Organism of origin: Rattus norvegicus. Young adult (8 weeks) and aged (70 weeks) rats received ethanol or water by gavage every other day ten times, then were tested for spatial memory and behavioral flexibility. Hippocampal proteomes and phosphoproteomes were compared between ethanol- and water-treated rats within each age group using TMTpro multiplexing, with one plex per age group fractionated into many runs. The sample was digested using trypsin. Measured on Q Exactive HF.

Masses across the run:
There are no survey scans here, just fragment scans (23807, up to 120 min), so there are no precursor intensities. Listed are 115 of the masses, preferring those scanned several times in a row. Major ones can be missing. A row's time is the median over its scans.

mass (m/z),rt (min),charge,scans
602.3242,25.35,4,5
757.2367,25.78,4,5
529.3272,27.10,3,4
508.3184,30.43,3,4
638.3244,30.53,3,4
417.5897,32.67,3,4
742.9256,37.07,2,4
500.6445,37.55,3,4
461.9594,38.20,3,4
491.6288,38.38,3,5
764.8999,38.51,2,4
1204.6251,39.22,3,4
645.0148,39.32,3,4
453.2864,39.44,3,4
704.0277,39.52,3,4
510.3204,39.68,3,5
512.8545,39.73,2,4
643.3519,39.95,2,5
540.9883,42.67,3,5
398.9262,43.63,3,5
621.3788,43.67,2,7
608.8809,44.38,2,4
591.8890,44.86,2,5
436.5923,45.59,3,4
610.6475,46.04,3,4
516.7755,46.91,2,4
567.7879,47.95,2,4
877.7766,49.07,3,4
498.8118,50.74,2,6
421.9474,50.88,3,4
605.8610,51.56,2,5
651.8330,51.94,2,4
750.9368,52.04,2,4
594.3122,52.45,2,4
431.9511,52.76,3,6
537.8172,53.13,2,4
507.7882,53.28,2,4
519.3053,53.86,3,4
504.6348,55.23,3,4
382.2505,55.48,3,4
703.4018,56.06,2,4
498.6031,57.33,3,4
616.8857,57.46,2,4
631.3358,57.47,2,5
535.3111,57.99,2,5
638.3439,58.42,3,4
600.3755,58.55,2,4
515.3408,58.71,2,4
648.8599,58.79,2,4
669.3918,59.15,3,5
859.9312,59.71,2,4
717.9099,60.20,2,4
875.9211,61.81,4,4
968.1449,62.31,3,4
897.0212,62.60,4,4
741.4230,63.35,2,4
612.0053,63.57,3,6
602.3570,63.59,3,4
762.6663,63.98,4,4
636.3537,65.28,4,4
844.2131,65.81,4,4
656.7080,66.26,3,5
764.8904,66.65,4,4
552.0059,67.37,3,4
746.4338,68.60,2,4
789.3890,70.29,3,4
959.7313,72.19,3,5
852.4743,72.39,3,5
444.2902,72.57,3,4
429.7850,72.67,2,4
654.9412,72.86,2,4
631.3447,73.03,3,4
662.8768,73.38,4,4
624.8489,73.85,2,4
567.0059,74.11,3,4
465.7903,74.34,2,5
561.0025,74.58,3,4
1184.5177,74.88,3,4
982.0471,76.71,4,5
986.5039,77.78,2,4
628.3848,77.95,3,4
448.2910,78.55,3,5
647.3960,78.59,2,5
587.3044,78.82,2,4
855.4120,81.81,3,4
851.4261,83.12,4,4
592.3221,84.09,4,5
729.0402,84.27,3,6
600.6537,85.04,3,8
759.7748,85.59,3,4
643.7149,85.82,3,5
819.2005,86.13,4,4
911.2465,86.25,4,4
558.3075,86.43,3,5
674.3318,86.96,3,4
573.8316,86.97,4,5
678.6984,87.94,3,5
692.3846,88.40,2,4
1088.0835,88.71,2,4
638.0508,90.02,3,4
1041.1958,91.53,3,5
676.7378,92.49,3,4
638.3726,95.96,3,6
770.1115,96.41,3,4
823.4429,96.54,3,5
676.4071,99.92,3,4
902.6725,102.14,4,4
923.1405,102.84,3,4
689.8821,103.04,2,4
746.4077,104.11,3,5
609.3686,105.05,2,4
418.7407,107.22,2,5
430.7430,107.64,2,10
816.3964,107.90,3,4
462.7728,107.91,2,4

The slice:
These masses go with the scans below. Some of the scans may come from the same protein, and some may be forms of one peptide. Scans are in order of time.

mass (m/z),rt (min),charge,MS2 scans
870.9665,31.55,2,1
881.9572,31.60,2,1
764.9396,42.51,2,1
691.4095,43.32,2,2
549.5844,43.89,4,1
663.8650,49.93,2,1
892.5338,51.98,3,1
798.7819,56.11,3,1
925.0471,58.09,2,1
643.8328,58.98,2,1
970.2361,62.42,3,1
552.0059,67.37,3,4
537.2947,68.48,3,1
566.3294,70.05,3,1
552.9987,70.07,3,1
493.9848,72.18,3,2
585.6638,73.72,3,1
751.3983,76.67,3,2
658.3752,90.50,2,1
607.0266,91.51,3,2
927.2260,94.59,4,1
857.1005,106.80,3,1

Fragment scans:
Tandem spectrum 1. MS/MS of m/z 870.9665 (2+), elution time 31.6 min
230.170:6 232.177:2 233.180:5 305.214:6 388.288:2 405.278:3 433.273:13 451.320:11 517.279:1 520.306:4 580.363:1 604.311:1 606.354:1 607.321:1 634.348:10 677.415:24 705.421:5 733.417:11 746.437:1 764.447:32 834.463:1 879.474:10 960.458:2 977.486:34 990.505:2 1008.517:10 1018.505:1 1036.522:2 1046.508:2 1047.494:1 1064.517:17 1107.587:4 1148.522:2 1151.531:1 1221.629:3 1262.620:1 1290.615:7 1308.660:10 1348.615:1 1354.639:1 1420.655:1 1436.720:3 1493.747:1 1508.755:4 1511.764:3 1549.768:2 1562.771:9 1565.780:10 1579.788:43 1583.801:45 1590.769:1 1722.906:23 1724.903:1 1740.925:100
Labelled peaks:
* 451.320 = y(1)
* 580.363 = y(2)
* 677.415 = y(3)
* 764.447 = y(4)
* 879.474 = y(5)
* 1008.517 = y(6)
* 1107.587 = y(7)
* 1221.629 = y(8)
* 1308.660 = y(9)
* 433.273 = b(1)
* 520.306 = b(2)
* 634.348 = b(3)
* 733.417 = b(4)
* 977.486 = b(6)
* 1064.517 = b(7)
* 1290.615 = b(9)
* 746.437 = y(4)-H2O
* 990.505 = y(6)-H2O
* 960.458 = b(6)-NH3
* 1046.508 = b(7)-H2O
* 1047.494 = b(7)-NH3
* 405.278 = a(1)
* 606.354 = a(3)
* 705.421 = a(4)
* 1036.522 = a(7)
* 1262.620 = a(9)
* 1740.925 = precursor
* 305.214 = cleaved tag
Rank 1: [TMTpro]-QSNVEDSPEK[TMTpro] [99%]
Source protein: SH3 and multiple ankyrin repeat domains protein 2 (Shank2, Q9QX74)

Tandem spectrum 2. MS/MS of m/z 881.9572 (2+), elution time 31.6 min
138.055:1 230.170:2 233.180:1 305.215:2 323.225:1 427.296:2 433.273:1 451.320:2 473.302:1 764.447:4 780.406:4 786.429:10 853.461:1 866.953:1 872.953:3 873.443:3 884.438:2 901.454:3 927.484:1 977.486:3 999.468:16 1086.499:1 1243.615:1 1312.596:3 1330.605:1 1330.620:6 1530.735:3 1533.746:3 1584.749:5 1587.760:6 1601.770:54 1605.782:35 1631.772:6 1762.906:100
Compared with scan 1, this peptide measures about 21.98 Da heavier. Recurring here: scan 1's b(1), y(1) and y(4). Shifted by that mass: scan 1's b(6) to 999.468, b(7) to 1086.499, b(9) to 1312.596, y(5) to 901.454, y(8) to 1243.615.
Labelled peaks:
* 451.320 = y(1)
* 764.447 = y(4)
* 901.454 = y(5)
* 1243.615 = y(8)
* 433.273 = b(1)
* 999.468 = b(6)
* 1086.499 = b(7)
* 1312.596 = b(9)
* 884.438 = y(5)-NH3
* 872.953 = precursor-H2O^2+
* 873.443 = precursor-NH3^2+
* 1762.906 = precursor
* 305.215 = cleaved tag
Rank 1: [TMTpro]-QSNVEDSPEK[TMTpro] with a sodium ion in place of a proton (+21.982 Da); the site is not settled [75%] or another sequence or form [25%]
Source protein: SH3 and multiple ankyrin repeat domains protein 2 (Shank2, Q9QX74), if the peptide is right

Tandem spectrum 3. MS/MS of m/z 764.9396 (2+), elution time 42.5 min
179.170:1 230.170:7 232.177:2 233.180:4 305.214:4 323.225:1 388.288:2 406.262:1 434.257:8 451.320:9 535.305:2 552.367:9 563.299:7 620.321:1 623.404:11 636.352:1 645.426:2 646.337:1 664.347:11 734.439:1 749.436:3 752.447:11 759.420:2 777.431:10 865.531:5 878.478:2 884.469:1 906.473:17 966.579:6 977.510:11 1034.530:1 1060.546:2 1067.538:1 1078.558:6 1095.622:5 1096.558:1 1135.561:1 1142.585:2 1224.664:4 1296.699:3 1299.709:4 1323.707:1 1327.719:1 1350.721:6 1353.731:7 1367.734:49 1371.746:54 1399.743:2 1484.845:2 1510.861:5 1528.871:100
Labelled peaks:
* 451.320 = y(1)
* 552.367 = y(2)
* 623.404 = y(3)
* 752.447 = y(4)
* 865.531 = y(5)
* 966.579 = y(6)
* 1095.622 = y(7)
* 434.257 = b(1)
* 563.299 = b(2)
* 664.347 = b(3)
* 777.431 = b(4)
* 906.473 = b(5)
* 977.510 = b(6)
* 1078.558 = b(7)
* 734.439 = y(4)-H2O
* 646.337 = b(3)-H2O
* 759.420 = b(4)-H2O
* 1060.546 = b(7)-H2O
* 406.262 = a(1)
* 535.305 = a(2)
* 636.352 = a(3)
* 749.436 = a(4)
* 878.478 = a(5)
* 1528.871 = precursor
* 305.214 = cleaved tag
Rank 1: [TMTpro]-EETIEATK[TMTpro] [99%]
Source protein: Neurofilament light polypeptide (Nefl, P19527)

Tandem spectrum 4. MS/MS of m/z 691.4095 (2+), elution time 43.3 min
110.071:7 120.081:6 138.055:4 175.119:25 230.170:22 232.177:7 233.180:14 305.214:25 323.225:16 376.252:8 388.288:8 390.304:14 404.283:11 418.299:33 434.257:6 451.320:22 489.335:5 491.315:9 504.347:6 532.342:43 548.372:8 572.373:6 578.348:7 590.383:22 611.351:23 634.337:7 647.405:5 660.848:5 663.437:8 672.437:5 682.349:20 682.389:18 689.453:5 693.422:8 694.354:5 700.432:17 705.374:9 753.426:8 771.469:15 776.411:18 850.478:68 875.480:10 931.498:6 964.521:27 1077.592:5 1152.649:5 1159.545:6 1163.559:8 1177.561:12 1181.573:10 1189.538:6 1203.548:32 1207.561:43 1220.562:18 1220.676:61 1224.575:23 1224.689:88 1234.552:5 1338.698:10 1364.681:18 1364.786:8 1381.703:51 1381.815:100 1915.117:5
Labelled peaks:
* 451.320 = y(1)
* 611.351 = y(2)
* 682.389 = y(3)
* 753.426 = y(4)
* 850.478 = y(5)
* 964.521 = y(6)
* 418.299 = b(1)
* 532.342 = b(2)
* 700.432 = b(4)
* 771.469 = b(5)
* 931.498 = b(6)
* 390.304 = a(1)
* 504.347 = a(2)
* 672.437 = a(4)
* 1381.815 = precursor
* 305.214 = cleaved tag
Rank 1: [TMTpro]-LNPAAC[Carbamidomethyl]K[TMTpro] [99%]
Source protein: Acylglycerol kinase, mitochondrial (Agk, D3Z9L0)

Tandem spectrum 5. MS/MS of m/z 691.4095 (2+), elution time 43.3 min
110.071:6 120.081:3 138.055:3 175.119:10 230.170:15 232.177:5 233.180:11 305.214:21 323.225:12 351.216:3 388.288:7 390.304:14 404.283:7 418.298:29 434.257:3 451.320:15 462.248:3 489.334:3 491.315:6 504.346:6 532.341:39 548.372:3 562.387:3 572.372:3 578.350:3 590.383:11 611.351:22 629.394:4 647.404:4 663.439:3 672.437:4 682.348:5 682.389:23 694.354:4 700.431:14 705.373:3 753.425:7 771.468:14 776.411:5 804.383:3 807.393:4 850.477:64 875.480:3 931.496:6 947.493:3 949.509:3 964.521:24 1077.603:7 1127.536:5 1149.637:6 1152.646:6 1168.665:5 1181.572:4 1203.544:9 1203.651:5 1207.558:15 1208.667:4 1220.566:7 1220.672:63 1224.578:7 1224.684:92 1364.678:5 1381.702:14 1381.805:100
The same precursor as scan 4 and at about the same time. Recurring here: scan 4's b(5), b(6), y(1), y(2), y(3), y(4), y(5) and y(6).
Labelled peaks:
* 451.320 = y(1)
* 611.351 = y(2)
* 682.389 = y(3)
* 753.425 = y(4)
* 850.477 = y(5)
* 964.521 = y(6)
* 418.298 = b(1)
* 532.341 = b(2)
* 629.394 = b(3)
* 700.431 = b(4)
* 771.468 = b(5)
* 931.496 = b(6)
* 947.493 = y(6)-NH3
* 390.304 = a(1)
* 504.346 = a(2)
* 672.437 = a(4)
* 1381.805 = precursor
* 305.214 = cleaved tag
Rank 1: [TMTpro]-LNPAAC[Carbamidomethyl]K[TMTpro] [99%]
Source protein: Acylglycerol kinase, mitochondrial (Agk, D3Z9L0)

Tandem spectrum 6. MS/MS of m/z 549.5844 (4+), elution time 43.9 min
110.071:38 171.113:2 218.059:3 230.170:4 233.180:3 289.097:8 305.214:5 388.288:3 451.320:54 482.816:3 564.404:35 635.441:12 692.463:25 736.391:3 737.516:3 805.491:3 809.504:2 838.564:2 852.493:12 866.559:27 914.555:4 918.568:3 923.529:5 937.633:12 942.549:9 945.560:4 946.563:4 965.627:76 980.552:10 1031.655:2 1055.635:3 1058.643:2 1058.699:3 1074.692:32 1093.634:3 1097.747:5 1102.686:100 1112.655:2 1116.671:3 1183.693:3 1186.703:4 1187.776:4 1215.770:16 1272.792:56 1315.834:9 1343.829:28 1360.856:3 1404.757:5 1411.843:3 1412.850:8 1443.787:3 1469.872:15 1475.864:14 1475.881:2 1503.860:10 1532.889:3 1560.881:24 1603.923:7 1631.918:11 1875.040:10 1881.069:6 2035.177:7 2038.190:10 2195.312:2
Labelled peaks:
* 451.320 = y(1)
* 564.404 = y(2)
* 635.441 = y(3)
* 692.463 = y(4)
* 852.493 = y(5)
* 923.529 = y(6)
* 980.552 = y(7)
* 1093.634 = y(8)
* 737.516 = b(1)
* 866.559 = b(2)
* 965.627 = b(3)
* 1102.686 = b(4)
* 1215.770 = b(5)
* 1272.792 = b(6)
* 1343.829 = b(7)
* 1503.860 = b(8)
* 1560.881 = b(9)
* 1631.918 = b(10)
* 838.564 = a(2)
* 937.633 = a(3)
* 1074.692 = a(4)
* 1187.776 = a(5)
* 1315.834 = a(7)
* 1475.864 = a(8)
* 1532.889 = a(9)
* 1603.923 = a(10)
* 2195.312 = precursor
* 171.113 = int. LG
* 218.059 = int. C[Carbamidomethyl]G
* 289.097 = int. GAC[Carbamidomethyl]
* 110.071 = immonium H
* 305.214 = cleaved tag
Rank 1: [TMTpro]-K[TMTpro]EVHLGAC[Carbamidomethyl]GALK[TMTpro] [99%]
Source protein: Catenin delta 1 (Ctnnd1, A0ABK0LIE1)

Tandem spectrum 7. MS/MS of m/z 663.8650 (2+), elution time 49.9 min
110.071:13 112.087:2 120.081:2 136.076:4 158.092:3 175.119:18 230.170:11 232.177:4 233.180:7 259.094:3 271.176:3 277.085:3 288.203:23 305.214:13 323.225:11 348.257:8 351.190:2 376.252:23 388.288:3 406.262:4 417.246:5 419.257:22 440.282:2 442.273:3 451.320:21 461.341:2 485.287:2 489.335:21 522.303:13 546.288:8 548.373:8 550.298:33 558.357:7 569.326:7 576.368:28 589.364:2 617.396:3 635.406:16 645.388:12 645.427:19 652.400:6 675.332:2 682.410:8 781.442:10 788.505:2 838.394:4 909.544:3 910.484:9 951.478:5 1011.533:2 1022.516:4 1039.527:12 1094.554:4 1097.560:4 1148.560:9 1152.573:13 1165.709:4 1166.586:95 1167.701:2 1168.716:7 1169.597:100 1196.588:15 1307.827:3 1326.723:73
Labelled peaks:
* 175.119 = y(1)
* 288.203 = y(2)
* 417.246 = y(3)
* 546.288 = y(4)
* 675.332 = y(5)
* 838.394 = y(6)
* 951.478 = y(7)
* 376.252 = b(1)
* 489.335 = b(2)
* 652.400 = b(3)
* 781.442 = b(4)
* 910.484 = b(5)
* 1039.527 = b(6)
* 158.092 = y(1)-NH3
* 271.176 = y(2)-NH3
* 348.257 = a(1)
* 461.341 = a(2)
* 1011.533 = a(6)
* 1326.723 = precursor
* 112.087 = immonium R-NH3
* 136.076 = immonium Y
* 305.214 = cleaved tag
Rank 1: [TMTpro]-ALYEQ[Deamidated]EIR [99%]
Source protein: Neurofilament light polypeptide (Nefl, P19527)

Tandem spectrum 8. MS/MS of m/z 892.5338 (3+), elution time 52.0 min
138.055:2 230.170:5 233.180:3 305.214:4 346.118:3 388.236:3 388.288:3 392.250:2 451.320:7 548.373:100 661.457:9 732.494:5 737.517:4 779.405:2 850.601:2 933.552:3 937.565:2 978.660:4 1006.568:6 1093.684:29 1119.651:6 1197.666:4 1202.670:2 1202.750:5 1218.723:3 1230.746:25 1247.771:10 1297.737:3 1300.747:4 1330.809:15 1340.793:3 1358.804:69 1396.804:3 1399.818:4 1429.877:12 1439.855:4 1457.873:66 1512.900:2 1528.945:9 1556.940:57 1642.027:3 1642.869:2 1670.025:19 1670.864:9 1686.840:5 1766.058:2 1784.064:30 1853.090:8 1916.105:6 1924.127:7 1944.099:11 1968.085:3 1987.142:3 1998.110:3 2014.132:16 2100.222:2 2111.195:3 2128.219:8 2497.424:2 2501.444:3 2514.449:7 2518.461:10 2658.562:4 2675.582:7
Labelled peaks:
* 451.320 = y(1)
* 548.373 = y(2)
* 661.457 = y(3)
* 732.494 = y(4)
* 1006.568 = y(6)
* 1119.651 = y(7)
* 1218.723 = y(8)
* 737.517 = b(1)
* 850.601 = b(2)
* 978.660 = b(3)
* 1093.684 = b(4)
* 1230.746 = b(5)
* 1358.804 = b(6)
* 1457.873 = b(7)
* 1556.940 = b(8)
* 1670.025 = b(9)
* 1784.064 = b(10)
* 1944.099 = b(11)
* 2128.219 = b(13)
* 1340.793 = b(6)-H2O
* 1439.855 = b(7)-H2O
* 1766.058 = b(10)-H2O
* 1998.110 = b(12)-NH3
* 2111.195 = b(13)-NH3
* 1202.750 = a(5)
* 1330.809 = a(6)
* 1429.877 = a(7)
* 1528.945 = a(8)
* 1642.027 = a(9)
* 1916.105 = a(11)
* 2100.222 = a(13)
* 2675.582 = precursor
* 346.118 = int. NC[Carbamidomethyl]A
* 305.214 = cleaved tag
Rank 1: [TMTpro]-K[TMTpro]IQDHQVVINC[Carbamidomethyl]AIPK[TMTpro] [99%]
Source protein: ENAH, actin regulator (Enah, A0A8I6GMP8)

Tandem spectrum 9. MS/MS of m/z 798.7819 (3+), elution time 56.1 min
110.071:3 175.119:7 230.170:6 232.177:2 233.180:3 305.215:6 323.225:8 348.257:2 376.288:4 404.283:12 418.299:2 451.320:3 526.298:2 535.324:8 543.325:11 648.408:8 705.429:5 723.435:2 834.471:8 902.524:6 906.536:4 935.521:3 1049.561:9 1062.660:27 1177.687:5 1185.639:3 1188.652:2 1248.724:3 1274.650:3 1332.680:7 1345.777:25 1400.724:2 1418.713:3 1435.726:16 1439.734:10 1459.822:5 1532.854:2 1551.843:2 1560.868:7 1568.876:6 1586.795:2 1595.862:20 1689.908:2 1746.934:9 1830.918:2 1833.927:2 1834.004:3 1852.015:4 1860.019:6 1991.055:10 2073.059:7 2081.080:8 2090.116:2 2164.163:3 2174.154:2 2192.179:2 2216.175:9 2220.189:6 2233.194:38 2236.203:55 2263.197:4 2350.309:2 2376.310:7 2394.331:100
Labelled peaks:
* 175.119 = y(1)
* 543.325 = y(5)
* 1062.660 = y(7)
* 1177.687 = y(8)
* 1248.724 = y(9)
* 1345.777 = y(10)
* 1459.822 = y(11)
* 1560.868 = y(12)
* 1689.908 = y(13)
* 1746.934 = y(14)
* 1860.019 = y(15)
* 1991.055 = y(16)
* 404.283 = b(1)
* 535.324 = b(2)
* 648.408 = b(3)
* 705.429 = b(4)
* 834.471 = b(5)
* 935.521 = b(6)
* 1049.561 = b(7)
* 1332.680 = b(10)
* 1852.015 = b(12)
* 526.298 = y(5)-NH3
* 1834.004 = b(12)-H2O
* 2090.116 = b(15)-NH3
* 376.288 = a(1)
* 2394.331 = precursor
* 305.215 = cleaved tag
Rank 1: [TMTpro]-VMLGETNPADSK[TMTpro]PGTIR [99%]
Source protein: Nucleoside diphosphate kinase B (Nme2, P19804) (or a close relative)

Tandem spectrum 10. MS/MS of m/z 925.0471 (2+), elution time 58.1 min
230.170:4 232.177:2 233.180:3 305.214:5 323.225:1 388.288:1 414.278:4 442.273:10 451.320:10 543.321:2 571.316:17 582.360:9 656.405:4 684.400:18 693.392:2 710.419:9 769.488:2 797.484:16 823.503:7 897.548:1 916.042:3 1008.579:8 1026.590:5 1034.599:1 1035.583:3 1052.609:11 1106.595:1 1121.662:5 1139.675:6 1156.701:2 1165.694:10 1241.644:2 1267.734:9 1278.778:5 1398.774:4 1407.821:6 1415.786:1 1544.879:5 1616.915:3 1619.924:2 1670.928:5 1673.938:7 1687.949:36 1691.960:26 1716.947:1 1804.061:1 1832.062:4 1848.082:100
Labelled peaks:
* 451.320 = y(1)
* 582.360 = y(2)
* 710.419 = y(3)
* 823.503 = y(4)
* 1052.609 = y(6)
* 1165.694 = y(7)
* 1278.778 = y(8)
* 1407.821 = y(9)
* 442.273 = b(1)
* 571.316 = b(2)
* 684.400 = b(3)
* 797.484 = b(4)
* 1026.590 = b(6)
* 1139.675 = b(7)
* 1267.734 = b(8)
* 1398.774 = b(9)
* 693.392 = y(3)-NH3
* 1034.599 = y(6)-H2O
* 1035.583 = y(6)-NH3
* 1008.579 = b(6)-H2O
* 1121.662 = b(7)-H2O
* 414.278 = a(1)
* 543.321 = a(2)
* 656.405 = a(3)
* 769.488 = a(4)
* 916.042 = precursor-H2O^2+
* 305.214 = cleaved tag
Rank 1: [TMTpro]-HEIIQTLQMK[TMTpro] [99%]
Source protein: Methanethiol oxidase (Selenbp1, Q8VIF7)

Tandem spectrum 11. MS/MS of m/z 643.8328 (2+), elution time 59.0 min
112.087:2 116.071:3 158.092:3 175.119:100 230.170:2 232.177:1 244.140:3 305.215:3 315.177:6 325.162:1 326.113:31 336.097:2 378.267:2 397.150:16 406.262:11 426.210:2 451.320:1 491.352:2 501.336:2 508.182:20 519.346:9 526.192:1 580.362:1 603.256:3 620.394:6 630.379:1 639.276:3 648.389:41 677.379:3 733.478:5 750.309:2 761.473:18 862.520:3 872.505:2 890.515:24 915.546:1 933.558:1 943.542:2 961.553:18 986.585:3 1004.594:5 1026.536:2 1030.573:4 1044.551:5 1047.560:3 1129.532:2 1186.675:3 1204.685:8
Labelled peaks:
* 175.119 = y(1)
* 326.113 = y(2)
* 397.150 = y(3)
* 526.192 = y(4)
* 639.276 = y(5)
* 406.262 = b(1)
* 519.346 = b(2)
* 648.389 = b(3)
* 761.473 = b(4)
* 890.515 = b(5)
* 961.553 = b(6)
* 158.092 = y(1)-NH3
* 508.182 = y(4)-H2O
* 750.309 = y(6)-H2O
* 501.336 = b(2)-H2O
* 630.379 = b(3)-H2O
* 872.505 = b(5)-H2O
* 943.542 = b(6)-H2O
* 378.267 = a(1)
* 491.352 = a(2)
* 620.394 = a(3)
* 733.478 = a(4)
* 862.520 = a(5)
* 933.558 = a(6)
* 112.087 = immonium R-NH3
* 305.215 = cleaved tag
Rank 1: [TMTpro]-TLEIEAC[Trioxidation]R [90%]
Source protein: Neurofilament light polypeptide (Nefl, P19527)

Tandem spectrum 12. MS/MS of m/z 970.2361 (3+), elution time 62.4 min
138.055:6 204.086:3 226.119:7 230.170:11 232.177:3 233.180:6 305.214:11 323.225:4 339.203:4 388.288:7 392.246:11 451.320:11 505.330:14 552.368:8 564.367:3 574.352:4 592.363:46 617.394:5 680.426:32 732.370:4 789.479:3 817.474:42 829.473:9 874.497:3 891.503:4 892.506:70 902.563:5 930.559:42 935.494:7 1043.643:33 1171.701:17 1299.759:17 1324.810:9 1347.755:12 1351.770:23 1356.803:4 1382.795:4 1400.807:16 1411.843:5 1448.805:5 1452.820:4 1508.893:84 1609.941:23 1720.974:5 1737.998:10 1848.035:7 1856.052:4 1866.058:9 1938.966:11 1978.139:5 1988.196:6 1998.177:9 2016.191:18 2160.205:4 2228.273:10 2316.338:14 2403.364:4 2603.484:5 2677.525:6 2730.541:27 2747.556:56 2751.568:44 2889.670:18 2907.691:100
Labelled peaks:
* 451.320 = y(1)
* 552.368 = y(2)
* 680.426 = y(4)
* 892.506 = y(6)
* 1324.810 = y(7)
* 1411.843 = y(8)
* 1508.893 = y(9)
* 1609.941 = y(10)
* 1737.998 = y(11)
* 1866.058 = y(12)
* 392.246 = b(1)
* 505.330 = b(2)
* 592.363 = b(3)
* 817.474 = b(5)
* 930.559 = b(6)
* 1043.643 = b(7)
* 1171.701 = b(8)
* 1299.759 = b(9)
* 1400.807 = b(10)
* 874.497 = y(6)-H2O
* 1720.974 = y(11)-NH3
* 1848.035 = y(12)-H2O
* 574.352 = b(3)-H2O
* 1382.795 = b(10)-H2O
* 564.367 = a(3)
* 789.479 = a(5)
* 902.563 = a(6)
* 226.119 = int. PQ
* 339.203 = int. PQL
* 617.394 = int. PSK[TMTpro]
* 829.473 = int. PSK[TMTpro]PD
* 305.214 = cleaved tag
Rank 1: [TMTpro]-SLSPQLLQQTPSK[TMTpro]PDGATK[TMTpro] [99%]
Source protein: SH3 and multiple ankyrin repeat domains protein 2 (Shank2, Q9QX74)

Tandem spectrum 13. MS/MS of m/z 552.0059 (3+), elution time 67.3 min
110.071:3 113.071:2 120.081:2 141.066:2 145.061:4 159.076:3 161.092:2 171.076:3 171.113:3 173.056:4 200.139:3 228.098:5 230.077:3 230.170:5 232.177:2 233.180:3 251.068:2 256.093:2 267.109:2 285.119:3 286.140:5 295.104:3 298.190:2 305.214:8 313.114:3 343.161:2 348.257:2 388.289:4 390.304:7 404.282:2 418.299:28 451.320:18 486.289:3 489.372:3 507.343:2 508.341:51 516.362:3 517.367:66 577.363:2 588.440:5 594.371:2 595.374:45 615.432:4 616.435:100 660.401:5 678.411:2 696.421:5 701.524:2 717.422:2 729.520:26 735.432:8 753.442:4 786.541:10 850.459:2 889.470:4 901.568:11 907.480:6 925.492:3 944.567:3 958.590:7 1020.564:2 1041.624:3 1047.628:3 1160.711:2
Labelled peaks:
* 451.320 = y(1)
* 508.341 = y(2)
* 595.374 = y(3)
* 298.190 = y(3)^2+
* 696.421 = y(4)
* 753.442 = y(5)
* 925.492 = y(7)
* 418.299 = b(1)
* 517.367 = b(2)
* 616.435 = b(3)
* 729.520 = b(4)
* 786.541 = b(5)
* 901.568 = b(6)
* 958.590 = b(7)
* 577.363 = y(3)-H2O
* 678.411 = y(4)-H2O
* 735.432 = y(5)-H2O
* 850.459 = y(6)-H2O
* 907.480 = y(7)-H2O
* 1020.564 = y(8)-H2O
* 1041.624 = b(8)-H2O
* 390.304 = a(1)
* 489.372 = a(2)
* 588.440 = a(3)
* 701.524 = a(4)
* 141.066 = int. GT-H2O
* 145.061 = int. SG
* 159.076 = int. GT
* 171.113 = int. LG
* 173.056 = int. GD
* 230.077 = int. GDG
* 286.140 = int. LGD
* 343.161 = int. LGDG
* 305.214 = cleaved tag
Rank 1: [TMTpro]-IVVLGDGTSGK[TMTpro] [99%]
Source protein: Ras-related protein Rab-28 (Rab28, P51158)

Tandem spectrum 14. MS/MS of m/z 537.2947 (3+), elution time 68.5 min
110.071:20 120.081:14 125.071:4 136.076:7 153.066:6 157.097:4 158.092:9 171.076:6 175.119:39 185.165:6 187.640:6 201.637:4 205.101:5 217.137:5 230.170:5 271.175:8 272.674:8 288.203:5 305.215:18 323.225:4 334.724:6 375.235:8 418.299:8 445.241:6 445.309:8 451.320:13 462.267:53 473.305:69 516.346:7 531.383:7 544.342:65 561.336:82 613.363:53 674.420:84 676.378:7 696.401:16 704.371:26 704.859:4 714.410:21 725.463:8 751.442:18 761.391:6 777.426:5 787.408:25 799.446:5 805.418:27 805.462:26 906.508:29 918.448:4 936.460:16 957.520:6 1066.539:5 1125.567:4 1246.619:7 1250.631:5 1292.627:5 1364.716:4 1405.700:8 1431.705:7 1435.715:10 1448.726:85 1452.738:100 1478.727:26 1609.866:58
Labelled peaks:
* 175.119 = y(1)
* 288.203 = y(2)
* 375.235 = y(3)
* 462.267 = y(4)
* 561.336 = y(5)
* 674.420 = y(6)
* 805.462 = y(7)
* 906.508 = y(8)
* 1066.539 = y(9)
* 473.305 = b(2)
* 544.342 = b(3)
* 704.371 = b(4)
* 805.418 = b(5)
* 936.460 = b(6)
* 158.092 = y(1)-NH3
* 271.175 = y(2)-NH3
* 445.241 = y(4)-NH3
* 787.408 = b(5)-H2O
* 918.448 = b(6)-H2O
* 445.309 = a(2)
* 516.346 = a(3)
* 676.378 = a(4)
* 777.426 = a(5)
* 1609.866 = precursor
* 305.215 = cleaved tag
Rank 1: [TMTpro]-PAAC[Carbamidomethyl]TMLVSSLR [99%]
Source protein: Pyruvate carboxylase, mitochondrial (Pc, P52873)

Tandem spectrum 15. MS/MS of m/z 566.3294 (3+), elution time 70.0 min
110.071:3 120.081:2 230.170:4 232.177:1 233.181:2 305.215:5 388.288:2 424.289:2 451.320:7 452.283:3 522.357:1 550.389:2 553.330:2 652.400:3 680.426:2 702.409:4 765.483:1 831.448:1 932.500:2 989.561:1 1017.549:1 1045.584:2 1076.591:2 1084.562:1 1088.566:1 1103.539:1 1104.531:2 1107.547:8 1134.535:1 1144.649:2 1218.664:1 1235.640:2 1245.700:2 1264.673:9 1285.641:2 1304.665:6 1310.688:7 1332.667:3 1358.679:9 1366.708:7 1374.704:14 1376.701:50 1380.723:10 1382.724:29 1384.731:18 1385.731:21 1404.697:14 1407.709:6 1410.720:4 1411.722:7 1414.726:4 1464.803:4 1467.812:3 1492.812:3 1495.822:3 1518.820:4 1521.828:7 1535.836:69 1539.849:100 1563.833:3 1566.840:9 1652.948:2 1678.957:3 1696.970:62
Labelled peaks:
* 451.320 = y(1)
* 522.357 = y(2)
* 680.426 = y(4)
* 831.448 = y(5)
* 932.500 = y(6)
* 1045.584 = y(7)
* 1144.649 = y(8)
* 1245.700 = y(9)
* 452.283 = b(1)
* 553.330 = b(2)
* 652.400 = b(3)
* 765.483 = b(4)
* 1017.549 = b(6)
* 424.289 = a(1)
* 989.561 = a(6)
* 1696.970 = precursor
* 120.081 = immonium F
* 305.215 = cleaved tag
Rank 1: [TMTpro]-FTVLTESAAK[TMTpro] with a sodium ion in place of a proton (+21.982 Da); the site is not settled [40%] or another sequence or form [60%]
Source protein: Neurofilament light polypeptide (Nefl, P19527), if the peptide is right

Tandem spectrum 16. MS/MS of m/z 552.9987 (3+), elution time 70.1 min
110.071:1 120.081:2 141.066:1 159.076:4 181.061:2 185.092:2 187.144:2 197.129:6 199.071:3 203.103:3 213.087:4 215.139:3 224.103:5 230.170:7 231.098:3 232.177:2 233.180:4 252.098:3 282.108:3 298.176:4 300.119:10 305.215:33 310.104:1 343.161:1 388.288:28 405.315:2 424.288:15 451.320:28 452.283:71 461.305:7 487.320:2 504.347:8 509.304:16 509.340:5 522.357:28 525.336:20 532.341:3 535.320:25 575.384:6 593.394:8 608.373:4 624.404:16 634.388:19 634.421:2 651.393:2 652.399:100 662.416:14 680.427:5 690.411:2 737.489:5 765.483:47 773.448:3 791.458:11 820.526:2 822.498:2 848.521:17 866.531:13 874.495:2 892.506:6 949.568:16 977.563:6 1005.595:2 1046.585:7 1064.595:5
Labelled peaks:
* 451.320 = y(1)
* 522.357 = y(2)
* 593.394 = y(3)
* 680.427 = y(4)
* 791.458 = y(5)
* 892.506 = y(6)
* 1005.595 = y(7)
* 452.283 = b(1)
* 652.399 = b(3)
* 765.483 = b(4)
* 866.531 = b(5)
* 977.563 = b(6)
* 1064.595 = b(7)
* 504.347 = y(2)-H2O
* 575.384 = y(3)-H2O
* 662.416 = y(4)-H2O
* 773.448 = y(5)-H2O
* 874.495 = y(6)-H2O
* 535.320 = b(2)-H2O
* 634.388 = b(3)-H2O
* 848.521 = b(5)-H2O
* 1046.585 = b(7)-H2O
* 424.288 = a(1)
* 525.336 = a(2)
* 624.404 = a(3)
* 737.489 = a(4)
* 949.568 = a(6)
* 141.066 = int. SA-H2O
* 159.076 = int. SA
* 181.061 = int. E[Dehydrated]S-H2O
* 185.092 = int. TE[Dehydrated]-CO
* 187.144 = int. LT-CO
* 197.129 = int. LT-H2O
* 199.071 = int. E[Dehydrated]S
* 213.087 = int. TE[Dehydrated]
* 215.139 = int. LT
* 282.108 = int. TE[Dehydrated]S-H2O
* 300.119 = int. TE[Dehydrated]S
* 120.081 = immonium F
* 305.215 = cleaved tag
Rank 1: [TMTpro]-FTVLTE[Dehydrated]SAAK[TMTpro] [55%] or [TMTpro]-FTVLTES[Dehydrated]AAK[TMTpro] [30%]
Source protein: Neurofilament light polypeptide (Nefl, P19527)

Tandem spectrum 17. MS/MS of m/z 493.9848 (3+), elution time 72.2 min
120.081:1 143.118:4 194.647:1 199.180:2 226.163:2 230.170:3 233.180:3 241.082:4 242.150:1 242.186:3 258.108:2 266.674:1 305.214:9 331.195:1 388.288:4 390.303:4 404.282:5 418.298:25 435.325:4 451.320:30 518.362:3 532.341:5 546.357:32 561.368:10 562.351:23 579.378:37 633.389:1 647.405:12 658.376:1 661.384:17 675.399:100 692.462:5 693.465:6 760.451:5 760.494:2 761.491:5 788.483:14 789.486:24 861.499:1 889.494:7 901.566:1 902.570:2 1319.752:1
Labelled peaks:
* 451.320 = y(1)
* 226.163 = y(1)^2+
* 579.378 = y(2)
* 692.462 = y(3)
* 418.298 = b(1)
* 546.357 = b(2)
* 675.399 = b(3)
* 788.483 = b(4)
* 901.566 = b(5)
* 561.368 = y(2)-H2O
* 562.351 = y(2)-NH3
* 658.376 = b(3)-NH3
* 390.303 = a(1)
* 518.362 = a(2)
* 647.405 = a(3)
* 242.150 = int. IQ
* 258.108 = int. QE
* 305.214 = cleaved tag
Rank 1: [TMTpro]-LQELIQK[TMTpro] [90%] or [TMTpro]-LQEILQK[TMTpro] [5%]
Source protein: Importin 5 (Ipo5, A0ABK0LAL4)

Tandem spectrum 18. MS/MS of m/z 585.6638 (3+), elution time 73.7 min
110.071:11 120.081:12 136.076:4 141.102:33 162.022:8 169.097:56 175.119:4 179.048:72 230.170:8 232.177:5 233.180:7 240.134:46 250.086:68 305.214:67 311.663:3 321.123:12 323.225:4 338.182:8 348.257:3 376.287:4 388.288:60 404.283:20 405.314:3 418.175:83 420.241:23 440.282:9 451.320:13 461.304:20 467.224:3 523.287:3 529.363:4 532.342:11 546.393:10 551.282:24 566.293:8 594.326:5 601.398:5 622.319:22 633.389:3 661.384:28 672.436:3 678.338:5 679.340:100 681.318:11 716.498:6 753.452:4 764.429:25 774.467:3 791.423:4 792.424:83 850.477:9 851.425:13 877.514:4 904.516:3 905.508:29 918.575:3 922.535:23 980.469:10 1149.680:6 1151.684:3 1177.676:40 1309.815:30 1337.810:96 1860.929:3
Labelled peaks:
* 179.048 = y(1)
* 250.086 = y(2)
* 321.123 = y(3)
* 418.175 = y(4)
* 850.477 = y(5)
* 420.241 = b(1)
* 551.282 = b(2)
* 622.319 = b(3)
* 679.340 = b(4)
* 792.424 = b(5)
* 905.508 = b(6)
* 1337.810 = b(7)
* 753.452 = b(9)^2+
* 523.287 = a(2)
* 594.326 = a(3)
* 764.429 = a(5)
* 877.514 = a(6)
* 1309.815 = a(7)
* 141.102 = int. PA-CO
* 169.097 = int. PA
* 240.134 = int. PAA
* 546.393 = int. LK[TMTpro]
* 601.398 = int. K[TMTpro]PA
* 672.436 = int. K[TMTpro]PAA
* 716.498 = int. GLLK[TMTpro]
* 305.214 = cleaved tag
Rank 1: [TMTpro]-DMAGLLK[TMTpro]PAAC[Carbamidomethyl] [99%]
Source protein: Pyruvate carboxylase, mitochondrial (Pc, P52873)

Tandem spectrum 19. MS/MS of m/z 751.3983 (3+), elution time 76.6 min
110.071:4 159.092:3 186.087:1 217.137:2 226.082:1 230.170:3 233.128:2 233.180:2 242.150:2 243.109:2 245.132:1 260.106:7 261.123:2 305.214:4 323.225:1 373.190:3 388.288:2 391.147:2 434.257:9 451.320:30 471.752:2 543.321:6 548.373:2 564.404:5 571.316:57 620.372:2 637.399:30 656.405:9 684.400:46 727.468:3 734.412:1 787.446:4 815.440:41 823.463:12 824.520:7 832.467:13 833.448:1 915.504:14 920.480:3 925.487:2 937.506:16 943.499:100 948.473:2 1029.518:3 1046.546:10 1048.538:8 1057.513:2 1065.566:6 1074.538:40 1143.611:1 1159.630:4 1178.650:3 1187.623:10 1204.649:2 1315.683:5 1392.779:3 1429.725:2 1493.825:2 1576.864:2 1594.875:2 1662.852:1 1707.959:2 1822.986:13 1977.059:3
Labelled peaks:
* 451.320 = y(1)
* 637.399 = y(2)
* 823.463 = y(4)
* 937.506 = y(5)
* 1065.566 = y(6)
* 1178.650 = y(7)
* 434.257 = b(1)
* 571.316 = b(2)
* 684.400 = b(3)
* 815.440 = b(4)
* 943.499 = b(5)
* 1074.538 = b(6)
* 1187.623 = b(7)
* 1315.683 = b(8)
* 1429.725 = b(9)
* 620.372 = y(2)-NH3
* 734.412 = y(3)-H2O
* 920.480 = y(5)-NH3
* 1048.538 = y(6)-NH3
* 925.487 = b(5)-H2O
* 1057.513 = b(6)-NH3
* 543.321 = a(2)
* 656.405 = a(3)
* 787.446 = a(4)
* 915.504 = a(5)
* 1046.546 = a(6)
* 1159.630 = a(7)
* 186.087 = int. NA
* 217.137 = int. IM-CO
* 242.150 = int. LQ
* 243.109 = int. QN
* 245.132 = int. IM
* 260.106 = int. MQ
* 373.190 = int. IMQ
* 391.147 = int. MQM
* 110.071 = immonium H
* 159.092 = immonium W
* 305.214 = cleaved tag
Rank 1: [TMTpro]-EHIMQMLQNADWK[TMTpro] [99%]
Source protein: Importin 5 (Ipo5, A0ABK0LAL4)

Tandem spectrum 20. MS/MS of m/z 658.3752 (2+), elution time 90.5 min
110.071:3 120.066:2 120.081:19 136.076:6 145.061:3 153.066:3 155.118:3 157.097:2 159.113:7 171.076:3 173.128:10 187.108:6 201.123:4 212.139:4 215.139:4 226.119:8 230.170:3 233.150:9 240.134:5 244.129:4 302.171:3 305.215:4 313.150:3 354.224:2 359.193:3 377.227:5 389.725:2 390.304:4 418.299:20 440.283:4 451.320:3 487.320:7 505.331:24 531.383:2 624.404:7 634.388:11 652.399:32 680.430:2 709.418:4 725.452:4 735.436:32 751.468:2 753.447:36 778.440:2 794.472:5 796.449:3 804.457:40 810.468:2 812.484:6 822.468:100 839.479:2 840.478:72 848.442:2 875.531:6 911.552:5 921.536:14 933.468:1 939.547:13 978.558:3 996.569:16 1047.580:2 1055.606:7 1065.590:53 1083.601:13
Labelled peaks:
* 120.066 = y(1)
* 233.150 = y(2)
* 418.299 = b(1)
* 505.331 = b(2)
* 652.399 = b(3)
* 753.447 = b(4)
* 840.478 = b(5)
* 939.547 = b(6)
* 996.569 = b(7)
* 1083.601 = b(8)
* 215.139 = y(2)-H2O
* 302.171 = y(3)-H2O
* 359.193 = y(4)-H2O
* 487.320 = b(2)-H2O
* 634.388 = b(3)-H2O
* 735.436 = b(4)-H2O
* 822.468 = b(5)-H2O
* 921.536 = b(6)-H2O
* 978.558 = b(7)-H2O
* 1065.590 = b(8)-H2O
* 390.304 = a(1)
* 624.404 = a(3)
* 725.452 = a(4)
* 812.484 = a(5)
* 911.552 = a(6)
* 1055.606 = a(8)
* 145.061 = int. GS
* 157.097 = int. VG
* 159.113 = int. SV-CO
* 173.128 = int. SI-CO
* 187.108 = int. SV
* 201.123 = int. SI
* 226.119 = int. SVG-H2O
* 244.129 = int. SVG
* 120.081 = immonium F
* 305.215 = cleaved tag
Rank 1: [TMTpro]-LSFTSVGSIT [99%]
Source protein: Neurofilament light polypeptide (Nefl, P19527)

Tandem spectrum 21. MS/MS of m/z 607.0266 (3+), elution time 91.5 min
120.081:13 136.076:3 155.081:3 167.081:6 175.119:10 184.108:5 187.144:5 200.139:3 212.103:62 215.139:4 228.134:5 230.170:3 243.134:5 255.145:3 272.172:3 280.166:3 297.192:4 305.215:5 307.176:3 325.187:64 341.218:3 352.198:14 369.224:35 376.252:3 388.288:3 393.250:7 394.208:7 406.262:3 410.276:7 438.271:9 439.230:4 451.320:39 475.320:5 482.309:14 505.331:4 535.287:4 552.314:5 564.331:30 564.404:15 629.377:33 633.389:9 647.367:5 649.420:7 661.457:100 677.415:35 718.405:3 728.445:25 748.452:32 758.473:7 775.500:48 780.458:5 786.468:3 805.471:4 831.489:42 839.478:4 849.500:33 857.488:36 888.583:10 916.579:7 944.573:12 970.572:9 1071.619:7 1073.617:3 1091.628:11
Labelled peaks:
* 175.119 = y(1)
* 272.172 = y(2)
* 369.224 = y(3)
* 482.309 = y(4)
* 629.377 = y(5)
* 728.445 = y(6)
* 857.488 = y(7)
* 970.572 = y(8)
* 1071.619 = y(9)
* 406.262 = b(1)
* 564.331 = b(3)
* 677.415 = b(4)
* 748.452 = b(5)
* 849.500 = b(6)
* 1091.628 = b(8)
* 255.145 = y(2)-NH3
* 352.198 = y(3)-NH3
* 839.478 = y(7)-H2O
* 831.489 = b(6)-H2O
* 944.573 = b(7)-H2O
* 1073.617 = b(8)-H2O
* 649.420 = a(4)
* 187.144 = int. TI-CO
* 215.139 = int. TI
* 243.134 = int. IE
* 120.081 = immonium F
* 305.215 = cleaved tag
Rank 1: [TMTpro]-TTGIATIEVFLPPR [99%]
Source protein: Negative regulator of ubiquitin-like proteins 1 (Nub1, A0ABK0LZ87)

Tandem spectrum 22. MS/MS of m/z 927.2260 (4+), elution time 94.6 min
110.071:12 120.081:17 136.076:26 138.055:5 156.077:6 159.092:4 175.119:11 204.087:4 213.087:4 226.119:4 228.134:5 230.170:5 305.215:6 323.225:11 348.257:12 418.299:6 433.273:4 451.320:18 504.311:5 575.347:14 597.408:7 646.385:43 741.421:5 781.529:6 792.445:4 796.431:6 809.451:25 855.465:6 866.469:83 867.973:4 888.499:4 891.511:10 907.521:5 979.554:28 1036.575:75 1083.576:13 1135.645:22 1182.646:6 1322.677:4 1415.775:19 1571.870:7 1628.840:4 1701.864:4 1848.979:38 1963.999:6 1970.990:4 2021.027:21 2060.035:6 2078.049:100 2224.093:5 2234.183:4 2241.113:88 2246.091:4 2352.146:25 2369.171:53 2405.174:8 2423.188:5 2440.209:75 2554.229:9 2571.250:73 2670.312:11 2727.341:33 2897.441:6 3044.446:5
Labelled peaks:
* 175.119 = y(1)
* 597.408 = y(5)
* 781.529 = y(7)
* 1415.775 = y(12)
* 1571.870 = y(13)
* 867.973 = y(14)^2+
* 1848.979 = y(15)
* 1963.999 = y(16)
* 2021.027 = y(17)
* 2078.049 = y(18)
* 2241.113 = y(19)
* 2369.171 = y(20)
* 2440.209 = y(21)
* 2571.250 = y(22)
* 2670.312 = y(23)
* 2727.341 = y(24)
* 2897.441 = y(26)
* 433.273 = b(1)
* 504.311 = b(2)
* 575.347 = b(3)
* 646.385 = b(4)
* 809.451 = b(5)
* 866.469 = b(6)
* 979.554 = b(7)
* 1036.575 = b(8)
* 1135.645 = b(9)
* 1628.840 = b(13)
* 2060.035 = y(18)-H2O
* 2224.093 = y(19)-NH3
* 2352.146 = y(20)-NH3
* 2423.188 = y(21)-NH3
* 2554.229 = y(22)-NH3
* 228.134 = int. GLG
* 120.081 = immonium F
* 136.076 = immonium Y
* 305.215 = cleaved tag
Rank 1: [TMTpro]-QAAAYGLGVMAQYGGDNYRPFC[Carbamidomethyl]TEALPLLVR [99%]
Source protein: Importin 5 (Ipo5, A0ABK0LAL4)

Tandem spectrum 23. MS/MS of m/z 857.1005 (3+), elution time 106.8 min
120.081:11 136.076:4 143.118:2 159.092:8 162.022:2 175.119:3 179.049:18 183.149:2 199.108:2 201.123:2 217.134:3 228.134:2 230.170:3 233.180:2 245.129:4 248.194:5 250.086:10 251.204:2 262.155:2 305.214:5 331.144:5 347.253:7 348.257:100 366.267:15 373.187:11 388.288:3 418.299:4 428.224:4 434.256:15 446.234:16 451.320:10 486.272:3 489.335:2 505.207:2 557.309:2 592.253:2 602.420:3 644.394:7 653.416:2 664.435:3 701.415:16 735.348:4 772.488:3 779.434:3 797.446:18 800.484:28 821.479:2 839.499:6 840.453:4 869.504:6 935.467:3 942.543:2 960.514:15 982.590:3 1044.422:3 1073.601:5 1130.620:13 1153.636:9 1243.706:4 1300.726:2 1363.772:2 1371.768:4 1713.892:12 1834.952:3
Labelled peaks:
* 179.049 = y(1)
* 250.086 = y(2)
* 735.348 = y(6)
* 434.256 = b(1)
* 644.394 = b(3)
* 701.415 = b(4)
* 800.484 = b(5)
* 960.514 = b(6)
* 1073.601 = b(7)
* 1130.620 = b(8)
* 1243.706 = b(9)
* 1300.726 = b(10)
* 1371.768 = b(11)
* 1834.952 = b(14)
* 772.488 = a(5)
* 228.134 = int. GIG
* 331.144 = int. C[Carbamidomethyl]LG
* 373.187 = int. VC[Carbamidomethyl]L
* 486.272 = int. PFQI
* 557.309 = int. PFQIA
* 120.081 = immonium F
* 136.076 = immonium Y
* 159.092 = immonium W
* 305.214 = cleaved tag
Rank 1: [TMTpro]-EPLGVC[Carbamidomethyl]LGIGAWNYPFQIAC[Carbamidomethyl] [99%]
Source protein: 4-trimethylaminobutyraldehyde dehydrogenase (Aldh9a1, Q9JLJ3)

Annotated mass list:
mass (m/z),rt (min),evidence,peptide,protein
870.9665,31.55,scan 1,[TMTpro]-QSNVEDSPEK[TMTpro],Shank2
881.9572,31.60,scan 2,"[TMTpro]-QSNVEDSPEK[TMTpro] plus a sodium ion in place of a proton (+21.982 Da), site not determined (uncertain)","Shank2, if the peptide is right"
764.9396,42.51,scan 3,[TMTpro]-EETIEATK[TMTpro],Nefl
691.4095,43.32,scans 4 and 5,[TMTpro]-LNPAAC[Carbamidomethyl]K[TMTpro],Agk
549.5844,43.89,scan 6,[TMTpro]-K[TMTpro]EVHLGAC[Carbamidomethyl]GALK[TMTpro],Ctnnd1
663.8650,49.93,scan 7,[TMTpro]-ALYEQ[Deamidated]EIR,Nefl
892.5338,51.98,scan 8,[TMTpro]-K[TMTpro]IQDHQVVINC[Carbamidomethyl]AIPK[TMTpro],Enah
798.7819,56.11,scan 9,[TMTpro]-VMLGETNPADSK[TMTpro]PGTIR,Nme2 (or a close relative)
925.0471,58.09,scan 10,[TMTpro]-HEIIQTLQMK[TMTpro],Selenbp1
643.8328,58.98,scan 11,[TMTpro]-TLEIEAC[Trioxidation]R,Nefl
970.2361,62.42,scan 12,[TMTpro]-SLSPQLLQQTPSK[TMTpro]PDGATK[TMTpro],Shank2
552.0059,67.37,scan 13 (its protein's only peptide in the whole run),[TMTpro]-IVVLGDGTSGK[TMTpro],Rab28 (rests on one peptide)
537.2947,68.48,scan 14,[TMTpro]-PAAC[Carbamidomethyl]TMLVSSLR,Pc
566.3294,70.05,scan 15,[TMTpro]-FTVLTESAAK[TMTpro] with a sodium ion in place of a proton (+21.982 Da); the site is not settled (only a guess),"Nefl, if the peptide is right"
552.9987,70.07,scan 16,[TMTpro]-FTVLTE[Dehydrated]SAAK[TMTpro] (site uncertain),Nefl
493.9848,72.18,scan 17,[TMTpro]-LQELIQK[TMTpro],Ipo5
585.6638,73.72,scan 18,[TMTpro]-DMAGLLK[TMTpro]PAAC[Carbamidomethyl],Pc
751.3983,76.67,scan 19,[TMTpro]-EHIMQMLQNADWK[TMTpro],Ipo5
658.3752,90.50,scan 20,[TMTpro]-LSFTSVGSIT,Nefl
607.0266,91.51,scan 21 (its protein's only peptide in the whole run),[TMTpro]-TTGIATIEVFLPPR,Nub1 (rests on one peptide)
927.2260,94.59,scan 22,[TMTpro]-QAAAYGLGVMAQYGGDNYRPFC[Carbamidomethyl]TEALPLLVR,Ipo5
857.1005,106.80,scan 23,[TMTpro]-EPLGVC[Carbamidomethyl]LGIGAWNYPFQIAC[Carbamidomethyl],Aldh9a1

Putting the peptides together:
- Scans 1 and 12: 2 peptides of SH3 and multiple ankyrin repeat domains protein 2 (Shank2, Q9QX74). These scans cover residues 65-83 and 642-651 of its 1474 residues. Scan 2 may belong here too.
- Scans 3, 7, 11, 16 and 20: 5 peptides of Neurofilament light polypeptide (Nefl, P19527). These scans cover residues 137-144, 285-294, 317-324, 401-410 and 456-463 of its 542 residues. Scan 15 may belong here too.
- Scans 14 and 18: 2 peptides of Pyruvate carboxylase, mitochondrial (Pc, P52873). These scans cover residues 742-760 of its 1178 residues.
- Scans 17, 19 and 22: 3 peptides of Importin 5 (Ipo5, A0ABK0LAL4). These scans cover residues 506-518, 642-648 and 1068-1098 of its 1242 residues.